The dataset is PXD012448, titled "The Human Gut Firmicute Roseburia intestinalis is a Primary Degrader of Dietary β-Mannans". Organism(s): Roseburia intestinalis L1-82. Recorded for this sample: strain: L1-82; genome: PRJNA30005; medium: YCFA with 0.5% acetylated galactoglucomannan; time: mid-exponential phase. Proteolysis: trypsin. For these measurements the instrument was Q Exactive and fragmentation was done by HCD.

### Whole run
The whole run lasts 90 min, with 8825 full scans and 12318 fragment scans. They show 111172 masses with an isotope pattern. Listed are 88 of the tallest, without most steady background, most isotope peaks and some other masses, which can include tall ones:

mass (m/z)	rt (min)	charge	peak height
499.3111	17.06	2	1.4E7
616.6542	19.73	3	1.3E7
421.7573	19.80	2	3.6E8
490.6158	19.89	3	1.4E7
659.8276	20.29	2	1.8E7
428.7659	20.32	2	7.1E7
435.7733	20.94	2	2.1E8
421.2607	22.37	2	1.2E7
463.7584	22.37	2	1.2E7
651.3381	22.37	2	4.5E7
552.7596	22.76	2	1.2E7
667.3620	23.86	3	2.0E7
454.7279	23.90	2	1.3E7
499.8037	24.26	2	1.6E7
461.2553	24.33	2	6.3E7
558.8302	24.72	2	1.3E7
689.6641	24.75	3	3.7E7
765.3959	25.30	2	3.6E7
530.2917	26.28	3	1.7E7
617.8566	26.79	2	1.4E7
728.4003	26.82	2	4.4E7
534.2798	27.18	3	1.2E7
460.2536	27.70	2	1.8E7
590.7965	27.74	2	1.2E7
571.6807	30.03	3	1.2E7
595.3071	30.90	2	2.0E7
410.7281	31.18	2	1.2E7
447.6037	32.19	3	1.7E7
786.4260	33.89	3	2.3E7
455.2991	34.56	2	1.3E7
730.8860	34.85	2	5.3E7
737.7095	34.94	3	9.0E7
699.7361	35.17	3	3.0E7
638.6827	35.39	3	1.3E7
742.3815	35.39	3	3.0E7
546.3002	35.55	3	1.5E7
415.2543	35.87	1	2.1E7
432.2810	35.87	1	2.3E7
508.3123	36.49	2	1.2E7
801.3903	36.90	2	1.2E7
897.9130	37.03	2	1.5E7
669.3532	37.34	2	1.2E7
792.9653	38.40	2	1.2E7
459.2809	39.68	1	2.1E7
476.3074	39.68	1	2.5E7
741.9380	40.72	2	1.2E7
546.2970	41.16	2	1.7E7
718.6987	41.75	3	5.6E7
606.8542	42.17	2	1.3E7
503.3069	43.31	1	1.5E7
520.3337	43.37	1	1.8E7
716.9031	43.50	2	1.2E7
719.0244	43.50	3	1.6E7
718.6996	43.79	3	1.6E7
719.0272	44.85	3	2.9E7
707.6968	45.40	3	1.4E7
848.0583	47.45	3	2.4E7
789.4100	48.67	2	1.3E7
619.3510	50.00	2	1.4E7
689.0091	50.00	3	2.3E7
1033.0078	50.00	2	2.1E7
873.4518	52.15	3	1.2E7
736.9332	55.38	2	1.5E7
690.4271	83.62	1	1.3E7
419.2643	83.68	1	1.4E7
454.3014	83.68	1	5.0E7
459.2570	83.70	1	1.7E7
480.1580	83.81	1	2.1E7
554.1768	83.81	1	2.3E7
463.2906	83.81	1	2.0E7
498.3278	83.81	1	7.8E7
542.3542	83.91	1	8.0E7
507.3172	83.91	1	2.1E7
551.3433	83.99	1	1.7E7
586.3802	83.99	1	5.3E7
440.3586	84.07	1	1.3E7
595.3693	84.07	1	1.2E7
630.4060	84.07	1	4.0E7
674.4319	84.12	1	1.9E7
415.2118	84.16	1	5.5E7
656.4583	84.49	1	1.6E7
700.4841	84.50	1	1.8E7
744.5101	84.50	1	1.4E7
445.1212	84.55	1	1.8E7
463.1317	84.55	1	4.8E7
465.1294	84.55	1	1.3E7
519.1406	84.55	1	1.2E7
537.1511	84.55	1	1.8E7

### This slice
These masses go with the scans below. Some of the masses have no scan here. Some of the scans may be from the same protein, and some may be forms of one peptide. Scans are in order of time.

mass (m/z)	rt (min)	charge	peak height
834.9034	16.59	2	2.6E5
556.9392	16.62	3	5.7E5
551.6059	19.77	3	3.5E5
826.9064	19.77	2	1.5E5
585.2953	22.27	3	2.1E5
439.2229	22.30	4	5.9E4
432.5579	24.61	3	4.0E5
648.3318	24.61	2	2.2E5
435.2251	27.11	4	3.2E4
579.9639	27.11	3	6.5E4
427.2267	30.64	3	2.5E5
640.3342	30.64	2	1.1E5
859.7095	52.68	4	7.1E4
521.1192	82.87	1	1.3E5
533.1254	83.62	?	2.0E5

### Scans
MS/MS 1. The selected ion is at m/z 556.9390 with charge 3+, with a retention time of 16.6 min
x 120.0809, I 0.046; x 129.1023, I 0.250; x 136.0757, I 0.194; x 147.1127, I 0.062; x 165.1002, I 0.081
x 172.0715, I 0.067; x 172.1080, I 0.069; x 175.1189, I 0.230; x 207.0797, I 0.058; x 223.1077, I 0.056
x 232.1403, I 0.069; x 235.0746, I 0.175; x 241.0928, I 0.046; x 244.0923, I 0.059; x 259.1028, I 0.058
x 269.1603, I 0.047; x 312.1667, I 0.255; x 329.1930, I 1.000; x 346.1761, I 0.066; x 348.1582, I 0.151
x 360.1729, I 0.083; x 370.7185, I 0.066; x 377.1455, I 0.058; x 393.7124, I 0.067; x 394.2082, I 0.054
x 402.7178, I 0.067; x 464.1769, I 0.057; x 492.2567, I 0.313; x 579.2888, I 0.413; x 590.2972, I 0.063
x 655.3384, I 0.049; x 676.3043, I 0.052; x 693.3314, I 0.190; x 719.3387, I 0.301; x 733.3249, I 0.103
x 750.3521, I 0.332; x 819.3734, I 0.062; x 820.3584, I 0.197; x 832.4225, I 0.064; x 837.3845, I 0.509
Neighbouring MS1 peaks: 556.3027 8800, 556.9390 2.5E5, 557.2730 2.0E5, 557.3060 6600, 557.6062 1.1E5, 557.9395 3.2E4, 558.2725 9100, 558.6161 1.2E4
Potential peptides:
1. M(ox)SLKNELSGNSYPGR (99%)
Source protein: Inosine monophosphate cyclohydrolase-like domain-containing protein (RIL182_03083, A0AAQ2Z8L9)
Identified fragments:
329.19 → y3
837.38 → y8
579.29 → y5
750.35 → y7
492.26 → y4
719.34 → b6
312.17 → y3-NH3
175.12 → y1
820.36 → y8-NH3
136.08 → imm(Y)
693.33 → y6
235.07 → b2
348.16 → b3
733.32 → y7-NH3
360.17 → b6++
165.10 → y3++
232.14 → y2
172.07 → internal GN
832.42 → b7
590.30 → b5
819.37 → y8-H2O
244.09 → internal NE
259.10 → internal SGN
207.08 → a2
676.30 → y6-NH3
655.34 → b6-CH4SO
241.09 → internal SGN-H2O

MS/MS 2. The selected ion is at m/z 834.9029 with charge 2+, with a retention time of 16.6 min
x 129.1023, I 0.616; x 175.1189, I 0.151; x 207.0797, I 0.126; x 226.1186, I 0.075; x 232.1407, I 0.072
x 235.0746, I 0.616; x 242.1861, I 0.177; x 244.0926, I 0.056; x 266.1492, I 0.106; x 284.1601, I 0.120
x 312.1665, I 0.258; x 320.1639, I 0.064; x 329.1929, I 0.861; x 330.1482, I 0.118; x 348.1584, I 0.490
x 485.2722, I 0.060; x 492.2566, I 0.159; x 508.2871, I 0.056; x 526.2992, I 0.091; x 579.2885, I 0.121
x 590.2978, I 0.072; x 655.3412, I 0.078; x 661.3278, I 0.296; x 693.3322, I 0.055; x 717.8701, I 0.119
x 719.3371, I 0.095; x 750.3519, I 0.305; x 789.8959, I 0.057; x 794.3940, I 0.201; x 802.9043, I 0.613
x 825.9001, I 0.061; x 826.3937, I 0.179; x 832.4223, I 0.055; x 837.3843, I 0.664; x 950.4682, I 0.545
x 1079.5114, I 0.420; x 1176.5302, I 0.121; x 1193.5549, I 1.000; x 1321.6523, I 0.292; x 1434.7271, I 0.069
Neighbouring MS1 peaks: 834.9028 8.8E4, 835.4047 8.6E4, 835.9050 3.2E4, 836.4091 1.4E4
The same neutral mass as scan 1, in a different charge state and at about the same time. Shared peaks include scan 1's y1, y2, y3, y4, y5, y6, y7 and y8.
Potential peptides:
1. M(ox)SLKNELSGNSYPGR (99%)
Source protein: Inosine monophosphate cyclohydrolase-like domain-containing protein (RIL182_03083, A0AAQ2Z8L9)
Identified fragments:
1193.55 → y11
329.19 → y3
837.38 → y8
235.07 → b2
802.90 → p-CH4SO++
950.47 → y9
348.16 → b3
1079.51 → y10
750.35 → y7
661.33 → y12++
1321.65 → y12
312.17 → y3-NH3
826.39 → p-NH3++
242.19 → internal LK
492.26 → y4
175.12 → y1
207.08 → a2
1176.53 → y11-NH3
579.29 → y5
284.16 → b3-CH4SO
717.87 → y13++
330.15 → b3-H2O
719.34 → b6
526.30 → b5-CH4SO
655.34 → b6-CH4SO
232.14 → y2
590.30 → b5
1434.73 → y13
320.16 → a3
825.90 → p-H2O++
485.27 → internal LKNE
244.09 → internal NE
693.33 → y6
832.42 → b7

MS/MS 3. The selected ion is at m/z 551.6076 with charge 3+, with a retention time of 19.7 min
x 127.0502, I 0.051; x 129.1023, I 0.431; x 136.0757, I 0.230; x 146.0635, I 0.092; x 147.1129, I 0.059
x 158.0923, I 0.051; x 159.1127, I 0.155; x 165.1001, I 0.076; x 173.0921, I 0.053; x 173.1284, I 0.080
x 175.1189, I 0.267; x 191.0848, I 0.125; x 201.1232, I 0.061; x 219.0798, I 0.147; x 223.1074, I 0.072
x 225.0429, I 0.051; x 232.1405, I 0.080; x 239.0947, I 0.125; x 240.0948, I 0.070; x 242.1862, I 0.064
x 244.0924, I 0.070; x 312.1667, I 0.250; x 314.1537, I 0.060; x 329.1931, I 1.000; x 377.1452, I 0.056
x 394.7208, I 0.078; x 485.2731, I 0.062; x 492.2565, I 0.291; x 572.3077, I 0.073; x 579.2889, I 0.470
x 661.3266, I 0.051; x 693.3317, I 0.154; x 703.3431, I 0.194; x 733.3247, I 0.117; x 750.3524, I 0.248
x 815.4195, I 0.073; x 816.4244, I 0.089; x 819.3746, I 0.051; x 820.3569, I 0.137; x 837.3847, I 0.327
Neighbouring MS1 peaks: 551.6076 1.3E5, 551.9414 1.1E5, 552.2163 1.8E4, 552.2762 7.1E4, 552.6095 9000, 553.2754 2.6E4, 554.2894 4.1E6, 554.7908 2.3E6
Relative to scan 2, this peptide measures about 15.99 Da lighter. The peaks in common include that scan's y2, y3, y4, y5, y6, y7, y8 and y12++. Shifted by that mass: scan 2's b2 to 219.08, b6 to 703.34, b7 to 816.42.
Potential peptides:
1. MSLKNELSGNSYPGR (99%)
Source protein: Inosine monophosphate cyclohydrolase-like domain-containing protein (RIL182_03083, A0AAQ2Z8L9)
Identified fragments:
329.19 → y3
579.29 → y5
837.38 → y8
492.26 → y4
175.12 → y1
312.17 → y3-NH3
750.35 → y7
136.08 → imm(Y)
703.34 → b6
693.33 → y6
219.08 → b2
820.36 → y8-NH3
191.08 → a2
733.32 → y7-NH3
816.42 → b7
173.13 → internal SL-CO
232.14 → y2
165.10 → y3++
244.09 → internal NE
242.19 → internal LK
485.27 → internal LKNE
201.12 → internal SL
314.15 → b3-H2O
158.09 → y1-NH3
661.33 → y12++
819.37 → y8-H2O

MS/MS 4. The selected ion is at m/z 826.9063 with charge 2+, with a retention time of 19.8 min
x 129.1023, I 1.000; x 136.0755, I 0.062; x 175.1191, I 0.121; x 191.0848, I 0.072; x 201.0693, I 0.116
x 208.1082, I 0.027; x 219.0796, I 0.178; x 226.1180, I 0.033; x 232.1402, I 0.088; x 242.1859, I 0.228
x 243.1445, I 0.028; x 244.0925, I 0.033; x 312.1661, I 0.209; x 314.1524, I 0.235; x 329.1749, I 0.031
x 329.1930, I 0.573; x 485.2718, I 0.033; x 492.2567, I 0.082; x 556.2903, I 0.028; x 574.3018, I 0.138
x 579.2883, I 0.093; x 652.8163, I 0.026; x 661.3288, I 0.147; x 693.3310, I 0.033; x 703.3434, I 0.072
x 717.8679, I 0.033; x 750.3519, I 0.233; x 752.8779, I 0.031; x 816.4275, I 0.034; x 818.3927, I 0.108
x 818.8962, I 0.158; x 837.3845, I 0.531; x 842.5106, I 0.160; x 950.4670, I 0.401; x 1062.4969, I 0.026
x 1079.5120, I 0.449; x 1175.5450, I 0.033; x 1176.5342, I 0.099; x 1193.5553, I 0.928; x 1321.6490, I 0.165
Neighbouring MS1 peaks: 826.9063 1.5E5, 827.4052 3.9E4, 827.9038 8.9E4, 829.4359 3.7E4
The same neutral mass as scan 3, in a different charge state and at about the same time. Shared peaks include scan 3's y2, y3, y4, y5, y6, y7, y8 and y12++.
Potential peptides:
1. MSLKNELSGNSYPGR (99%)
Source protein: Inosine monophosphate cyclohydrolase-like domain-containing protein (RIL182_03083, A0AAQ2Z8L9)
Identified fragments:
1193.56 → y11
329.19 → y3
837.38 → y8
1079.51 → y10
950.47 → y9
314.15 → b3-H2O
750.35 → y7
242.19 → internal LK
312.17 → y3-NH3
219.08 → b2
1321.65 → y12
818.90 → p-NH3++ 13C
661.33 → y12++
574.30 → b5
175.12 → y1
201.07 → b2-H2O
818.39 → p-NH3++
1176.53 → y11-NH3
579.29 → y5
232.14 → y2
492.26 → y4
703.34 → b6
191.08 → a2
136.08 → imm(Y)
816.43 → b7
244.09 → internal NE
1175.55 → y11-H2O
485.27 → internal LKNE
693.33 → y6
717.87 → y13++
752.88 → y14-NH3++
556.29 → b5-H2O
243.14 → internal KN
652.82 → y12-NH3++

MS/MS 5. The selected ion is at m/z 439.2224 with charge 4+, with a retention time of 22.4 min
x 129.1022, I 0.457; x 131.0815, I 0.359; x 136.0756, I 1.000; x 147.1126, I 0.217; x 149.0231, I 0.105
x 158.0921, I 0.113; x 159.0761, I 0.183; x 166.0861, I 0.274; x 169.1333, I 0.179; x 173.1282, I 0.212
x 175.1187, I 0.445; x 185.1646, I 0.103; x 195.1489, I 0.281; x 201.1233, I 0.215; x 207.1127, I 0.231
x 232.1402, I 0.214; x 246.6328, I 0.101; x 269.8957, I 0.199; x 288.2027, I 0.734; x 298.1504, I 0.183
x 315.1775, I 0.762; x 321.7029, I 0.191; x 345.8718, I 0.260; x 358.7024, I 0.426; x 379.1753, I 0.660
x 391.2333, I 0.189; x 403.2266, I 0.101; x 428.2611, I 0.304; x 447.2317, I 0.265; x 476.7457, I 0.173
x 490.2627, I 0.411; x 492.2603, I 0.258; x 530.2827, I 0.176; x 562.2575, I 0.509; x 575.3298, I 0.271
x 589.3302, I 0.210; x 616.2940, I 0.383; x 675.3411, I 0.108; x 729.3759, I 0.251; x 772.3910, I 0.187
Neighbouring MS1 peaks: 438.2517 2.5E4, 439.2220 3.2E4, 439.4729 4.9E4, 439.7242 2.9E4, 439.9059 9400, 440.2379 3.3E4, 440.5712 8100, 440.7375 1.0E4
Potential peptides:
1. SADGKHAITAYFIM(ox)GR (90%)
Source protein: Inosine monophosphate cyclohydrolase-like domain-containing protein (RIL182_03083, A0AAQ2Z8L9)
Identified fragments:
136.08 → imm(Y)
315.18 → y3-CH4SO
379.18 → y3
175.12 → y1
131.08 → a2
428.26 → y4-CH4SO
575.33 → y5-CH4SO
492.26 → y4
232.14 → y2
159.08 → b2
476.75 → b10++
158.09 → y1-NH3
246.63 → y4++

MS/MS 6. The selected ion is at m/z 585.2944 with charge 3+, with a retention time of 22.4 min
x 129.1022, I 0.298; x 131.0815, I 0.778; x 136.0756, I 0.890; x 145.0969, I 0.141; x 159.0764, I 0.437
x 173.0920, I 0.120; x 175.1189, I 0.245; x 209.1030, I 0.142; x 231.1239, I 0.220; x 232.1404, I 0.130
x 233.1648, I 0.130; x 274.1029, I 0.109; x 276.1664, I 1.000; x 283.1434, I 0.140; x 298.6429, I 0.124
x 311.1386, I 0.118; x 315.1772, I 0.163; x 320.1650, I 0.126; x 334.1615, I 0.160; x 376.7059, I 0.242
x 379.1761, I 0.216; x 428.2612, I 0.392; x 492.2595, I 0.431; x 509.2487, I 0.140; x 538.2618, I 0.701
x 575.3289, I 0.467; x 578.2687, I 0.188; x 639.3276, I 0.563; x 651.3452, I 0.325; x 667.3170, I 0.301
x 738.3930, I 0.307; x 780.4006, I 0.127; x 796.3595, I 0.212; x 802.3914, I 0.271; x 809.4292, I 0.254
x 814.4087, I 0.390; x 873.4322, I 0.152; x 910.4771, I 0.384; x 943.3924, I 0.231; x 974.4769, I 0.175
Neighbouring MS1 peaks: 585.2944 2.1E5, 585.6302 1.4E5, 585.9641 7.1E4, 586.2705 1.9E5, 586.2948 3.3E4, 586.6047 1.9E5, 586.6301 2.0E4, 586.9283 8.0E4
Same neutral mass as scan 5, at another charge and at about the same time. Recurring here: scan 5's b2, y1, y2, y3 and y4.
Potential peptides:
1. SADGKHAITAYFIM(ox)GR (99%)
Source protein: Inosine monophosphate cyclohydrolase-like domain-containing protein (RIL182_03083, A0AAQ2Z8L9)
Identified fragments:
136.08 → imm(Y)
131.08 → a2
639.33 → y5
575.33 → y5-CH4SO
159.08 → b2
492.26 → y4
428.26 → y4-CH4SO
910.48 → y8-CH4SO
738.39 → y6-CH4SO
667.32 → b7
802.39 → y6
809.43 → y7-CH4SO
175.12 → y1
379.18 → y3
578.27 → b6-H2O
974.48 → y8
315.18 → y3-CH4SO
334.16 → b7++
873.43 → y7
209.10 → internal HA
145.10 → internal TA-CO
283.14 → internal YF-CO
232.14 → y2
780.40 → b8
320.17 → y5++
298.64 → b6++
173.09 → internal TA
311.14 → internal YF
274.10 → b3
Likely interfering peptide: ASHEINSGM(ox)YIFDTR (3+), giving y2 276.17, b5 538.26, y5 651.35, b8 796.36, y6 814.41, b9 943.39

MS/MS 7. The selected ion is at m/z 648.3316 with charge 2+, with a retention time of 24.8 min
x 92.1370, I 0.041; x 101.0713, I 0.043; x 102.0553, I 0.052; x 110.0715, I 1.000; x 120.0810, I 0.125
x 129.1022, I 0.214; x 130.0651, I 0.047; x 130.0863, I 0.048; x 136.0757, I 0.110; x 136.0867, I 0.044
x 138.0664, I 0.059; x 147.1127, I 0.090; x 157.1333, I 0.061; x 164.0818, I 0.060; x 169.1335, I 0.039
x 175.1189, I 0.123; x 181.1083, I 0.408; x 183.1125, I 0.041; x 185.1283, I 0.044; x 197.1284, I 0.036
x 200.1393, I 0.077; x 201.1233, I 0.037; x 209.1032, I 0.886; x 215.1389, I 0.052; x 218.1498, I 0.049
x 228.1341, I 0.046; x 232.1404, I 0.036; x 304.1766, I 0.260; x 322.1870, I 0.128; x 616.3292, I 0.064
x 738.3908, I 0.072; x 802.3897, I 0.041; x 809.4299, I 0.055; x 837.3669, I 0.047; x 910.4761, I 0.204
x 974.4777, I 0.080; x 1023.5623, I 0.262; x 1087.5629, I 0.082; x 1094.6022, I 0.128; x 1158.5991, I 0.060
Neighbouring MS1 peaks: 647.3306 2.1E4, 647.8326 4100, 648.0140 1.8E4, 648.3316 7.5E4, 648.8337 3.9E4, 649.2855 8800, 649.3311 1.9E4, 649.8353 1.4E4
Against scan 6, this peptide measures about 458.21 Da lighter. Recurring here: scan 6's y1, y2, y6 and y8. Moved by the same mass: scan 6's b7 to 209.10 (b2 here), b8 to 322.19 (b3 here).
Potential peptides:
1. HAITAYFIM(ox)GR (99%)
Source protein: Inosine monophosphate cyclohydrolase-like domain-containing protein (RIL182_03083, A0AAQ2Z8L9)
Identified fragments:
110.07 → imm(H)
209.10 → b2
181.11 → a2
1023.56 → y9-CH4SO
304.18 → b3-H2O
910.48 → y8-CH4SO
322.19 → b3
1094.60 → y10-CH4SO
120.08 → imm(F)
175.12 → y1
136.08 → imm(Y)
1087.56 → y9
974.48 → y8
738.39 → y6-CH4SO
616.33 → p-CH4SO++
157.13 → internal AI-CO
1158.60 → y10
809.43 → y7-CH4SO
215.14 → internal IT
185.13 → internal AI
802.39 → y6
232.14 → y2
197.13 → internal IT-H2O

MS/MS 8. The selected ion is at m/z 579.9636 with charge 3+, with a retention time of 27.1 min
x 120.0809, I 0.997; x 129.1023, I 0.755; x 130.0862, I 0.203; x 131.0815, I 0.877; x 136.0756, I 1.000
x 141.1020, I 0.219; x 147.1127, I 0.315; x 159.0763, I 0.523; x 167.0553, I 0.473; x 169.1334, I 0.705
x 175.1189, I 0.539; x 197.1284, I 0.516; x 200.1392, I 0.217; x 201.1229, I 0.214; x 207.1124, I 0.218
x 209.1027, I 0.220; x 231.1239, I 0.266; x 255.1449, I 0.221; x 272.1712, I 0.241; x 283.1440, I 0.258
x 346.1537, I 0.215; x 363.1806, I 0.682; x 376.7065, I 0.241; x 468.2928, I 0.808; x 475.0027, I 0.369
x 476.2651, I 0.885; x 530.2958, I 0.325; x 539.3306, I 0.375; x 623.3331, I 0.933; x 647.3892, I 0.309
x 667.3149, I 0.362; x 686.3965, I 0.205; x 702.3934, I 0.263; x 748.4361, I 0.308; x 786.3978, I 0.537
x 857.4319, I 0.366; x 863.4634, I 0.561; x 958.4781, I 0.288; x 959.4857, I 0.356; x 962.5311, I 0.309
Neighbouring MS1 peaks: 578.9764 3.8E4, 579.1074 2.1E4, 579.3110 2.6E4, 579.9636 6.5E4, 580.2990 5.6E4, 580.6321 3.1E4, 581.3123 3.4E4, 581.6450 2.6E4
Compared with scan 5, the neutral mass is about 15.99 Da lighter. Shared peaks include that scan's b2 and y1. Moved by the same mass: scan 5's y3 to 363.18, y4 to 476.27.
Potential peptides:
1. SADGKHAITAYFIMGR (99%)
Source protein: Inosine monophosphate cyclohydrolase-like domain-containing protein (RIL182_03083, A0AAQ2Z8L9)
Identified fragments:
136.08 → imm(Y)
120.08 → imm(F)
623.33 → y5
476.27 → y4
131.08 → a2
363.18 → y3
175.12 → y1
786.40 → y6
159.08 → b2
857.43 → y7
667.31 → b7
958.48 → y8
209.10 → internal HA
346.15 → y3-NH3

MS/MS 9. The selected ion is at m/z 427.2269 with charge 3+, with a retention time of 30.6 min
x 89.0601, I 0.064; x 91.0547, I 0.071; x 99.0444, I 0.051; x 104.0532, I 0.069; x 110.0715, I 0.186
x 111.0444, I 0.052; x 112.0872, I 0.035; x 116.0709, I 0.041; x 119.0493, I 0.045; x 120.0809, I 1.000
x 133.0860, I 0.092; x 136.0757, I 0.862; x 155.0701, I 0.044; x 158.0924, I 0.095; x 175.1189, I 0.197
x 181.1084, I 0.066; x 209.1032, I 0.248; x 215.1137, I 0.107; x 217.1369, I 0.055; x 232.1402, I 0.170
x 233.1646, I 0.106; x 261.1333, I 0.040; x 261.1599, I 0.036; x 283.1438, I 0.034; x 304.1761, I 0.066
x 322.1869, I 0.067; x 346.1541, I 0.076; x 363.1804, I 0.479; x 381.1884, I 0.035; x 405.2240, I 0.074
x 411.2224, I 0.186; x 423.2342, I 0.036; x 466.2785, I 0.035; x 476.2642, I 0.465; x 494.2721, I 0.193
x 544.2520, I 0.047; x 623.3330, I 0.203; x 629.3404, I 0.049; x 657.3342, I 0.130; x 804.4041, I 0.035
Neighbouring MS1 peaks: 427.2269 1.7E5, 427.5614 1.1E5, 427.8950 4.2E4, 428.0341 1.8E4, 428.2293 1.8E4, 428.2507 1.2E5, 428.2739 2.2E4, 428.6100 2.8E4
Compared with scan 7, the neutral mass is about 15.99 Da lighter. Shared peaks include that scan's b2, b3, y1 and y2.
Potential peptides:
1. HAITAYFIMGR (99%)
Source protein: Inosine monophosphate cyclohydrolase-like domain-containing protein (RIL182_03083, A0AAQ2Z8L9)
Identified fragments:
120.08 → imm(F)
136.08 → imm(Y)
363.18 → y3
476.26 → y4
209.10 → b2
623.33 → y5
175.12 → y1
494.27 → b5
110.07 → imm(H)
232.14 → y2
657.33 → b6
215.11 → y2-NH3
233.16 → internal FI-CO
158.09 → y1-NH3
346.15 → y3-NH3
405.22 → b4-H2O
104.05 → imm(M)
322.19 → b3
304.18 → b3-H2O
181.11 → a2
629.34 → a6
423.23 → b4
261.16 → internal FI
804.40 → b7
466.28 → a5
112.09 → imm(R-NH3)

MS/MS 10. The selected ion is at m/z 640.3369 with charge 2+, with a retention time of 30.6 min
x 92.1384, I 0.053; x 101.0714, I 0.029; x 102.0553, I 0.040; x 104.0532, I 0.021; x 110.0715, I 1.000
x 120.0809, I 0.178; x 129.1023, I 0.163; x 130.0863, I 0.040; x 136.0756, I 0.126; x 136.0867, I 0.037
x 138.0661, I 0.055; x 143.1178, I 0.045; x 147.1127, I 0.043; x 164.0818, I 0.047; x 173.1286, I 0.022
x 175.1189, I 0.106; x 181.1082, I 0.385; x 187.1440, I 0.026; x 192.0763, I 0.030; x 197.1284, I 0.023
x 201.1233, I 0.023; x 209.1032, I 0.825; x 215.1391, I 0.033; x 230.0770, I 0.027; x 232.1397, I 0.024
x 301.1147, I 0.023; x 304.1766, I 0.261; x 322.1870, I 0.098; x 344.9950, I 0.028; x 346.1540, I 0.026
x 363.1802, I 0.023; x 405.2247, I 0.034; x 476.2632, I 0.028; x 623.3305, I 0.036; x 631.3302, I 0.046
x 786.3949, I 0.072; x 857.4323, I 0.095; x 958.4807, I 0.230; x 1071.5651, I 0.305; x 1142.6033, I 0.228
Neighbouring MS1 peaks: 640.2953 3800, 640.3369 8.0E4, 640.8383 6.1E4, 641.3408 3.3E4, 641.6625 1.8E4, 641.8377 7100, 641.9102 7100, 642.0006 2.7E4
Same neutral mass as scan 9, in a different charge state and at about the same time. The peaks in common include that scan's b2, b3, y1, y2, y3, y4 and y5.
Potential peptides:
1. HAITAYFIMGR (99%)
Source protein: Inosine monophosphate cyclohydrolase-like domain-containing protein (RIL182_03083, A0AAQ2Z8L9)
Identified fragments:
110.07 → imm(H)
209.10 → b2
181.11 → a2
1071.57 → y9
304.18 → b3-H2O
958.48 → y8
1142.60 → y10
120.08 → imm(F)
136.08 → imm(Y)
175.12 → y1
322.19 → b3
857.43 → y7
786.39 → y6
631.33 → p-H2O++
623.33 → y5
405.22 → b4-H2O
215.14 → internal IT
476.26 → y4
187.14 → internal IT-CO
346.15 → y3-NH3
232.14 → y2
363.18 → y3
197.13 → internal IT-H2O
104.05 → imm(M)

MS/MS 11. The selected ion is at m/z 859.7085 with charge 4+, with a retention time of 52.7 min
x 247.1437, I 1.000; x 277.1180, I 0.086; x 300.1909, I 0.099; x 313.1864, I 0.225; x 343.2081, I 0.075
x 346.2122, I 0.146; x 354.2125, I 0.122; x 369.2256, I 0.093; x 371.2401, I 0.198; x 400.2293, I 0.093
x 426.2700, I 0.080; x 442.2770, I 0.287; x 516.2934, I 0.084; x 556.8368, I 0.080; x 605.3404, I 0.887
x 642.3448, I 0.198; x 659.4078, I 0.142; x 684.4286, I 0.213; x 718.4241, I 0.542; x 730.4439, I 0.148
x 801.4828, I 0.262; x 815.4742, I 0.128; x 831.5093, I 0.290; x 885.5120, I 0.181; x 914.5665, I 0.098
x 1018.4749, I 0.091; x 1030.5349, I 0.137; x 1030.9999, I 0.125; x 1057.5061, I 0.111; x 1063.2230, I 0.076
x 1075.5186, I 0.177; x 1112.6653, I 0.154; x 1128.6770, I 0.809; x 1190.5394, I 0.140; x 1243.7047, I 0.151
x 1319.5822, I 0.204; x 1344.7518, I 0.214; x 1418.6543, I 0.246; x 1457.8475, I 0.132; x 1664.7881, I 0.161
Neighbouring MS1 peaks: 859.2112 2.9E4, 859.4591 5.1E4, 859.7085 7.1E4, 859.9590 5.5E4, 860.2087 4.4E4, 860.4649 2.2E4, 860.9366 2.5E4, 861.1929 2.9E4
Potential peptides:
1. VFVEDGEGIRTQAFDPSKLTDPSLIIYAPVR with an M+2 precursor (90%)
Source protein: Inosine monophosphate cyclohydrolase-like domain-containing protein (RIL182_03083, A0AAQ2Z8L9)
Identified fragments:
247.14 → b2
605.34 → y5
1128.68 → y10
718.42 → y6
831.51 → y7
442.28 → y4
313.19 → internal PSK
1344.75 → y12
371.24 → y3
642.34 → internal PSKLTD
885.51 → y16++
1664.79 → b15
1243.70 → y11
346.21 → b3
1457.85 → y13
354.21 → y3-NH3
426.27 → internal PSKL
1063.22 → y29+++

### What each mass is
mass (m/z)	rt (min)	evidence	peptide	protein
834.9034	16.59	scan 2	M(ox)SLKNELSGNSYPGR	Inosine monophosphate cyclohydrolase-like domain-containing protein (A0AAQ2Z8L9)
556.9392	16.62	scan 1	M(ox)SLKNELSGNSYPGR	Inosine monophosphate cyclohydrolase-like domain-containing protein (A0AAQ2Z8L9)
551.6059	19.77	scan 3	MSLKNELSGNSYPGR	Inosine monophosphate cyclohydrolase-like domain-containing protein (A0AAQ2Z8L9)
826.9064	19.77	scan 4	MSLKNELSGNSYPGR	Inosine monophosphate cyclohydrolase-like domain-containing protein (A0AAQ2Z8L9)
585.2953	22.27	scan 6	SADGKHAITAYFIM(ox)GR	Inosine monophosphate cyclohydrolase-like domain-containing protein (A0AAQ2Z8L9)
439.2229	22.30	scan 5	SADGKHAITAYFIM(ox)GR	Inosine monophosphate cyclohydrolase-like domain-containing protein (A0AAQ2Z8L9)
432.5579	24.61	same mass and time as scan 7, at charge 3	HAITAYFIM(ox)GR	Inosine monophosphate cyclohydrolase-like domain-containing protein (A0AAQ2Z8L9)
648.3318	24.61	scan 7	HAITAYFIM(ox)GR	Inosine monophosphate cyclohydrolase-like domain-containing protein (A0AAQ2Z8L9)
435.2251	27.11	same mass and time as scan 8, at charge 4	SADGKHAITAYFIMGR	Inosine monophosphate cyclohydrolase-like domain-containing protein (A0AAQ2Z8L9)
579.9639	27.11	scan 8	SADGKHAITAYFIMGR	Inosine monophosphate cyclohydrolase-like domain-containing protein (A0AAQ2Z8L9)
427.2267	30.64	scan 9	HAITAYFIMGR	Inosine monophosphate cyclohydrolase-like domain-containing protein (A0AAQ2Z8L9)
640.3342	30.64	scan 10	HAITAYFIMGR	Inosine monophosphate cyclohydrolase-like domain-containing protein (A0AAQ2Z8L9)
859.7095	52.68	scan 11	VFVEDGEGIRTQAFDPSKLTDPSLIIYAPVR with an M+2 precursor	Inosine monophosphate cyclohydrolase-like domain-containing protein (A0AAQ2Z8L9)
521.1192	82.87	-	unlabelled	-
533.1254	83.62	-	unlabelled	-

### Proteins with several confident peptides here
- Scans 1, 2, 3, 4, 5, 6, 7, 8, 9, 10 and 11: 4 peptides of Inosine monophosphate cyclohydrolase-like domain-containing protein (RIL182_03083, A0AAQ2Z8L9). These scans cover residues 4-18, 25-40 and 48-78 of its 237 residues.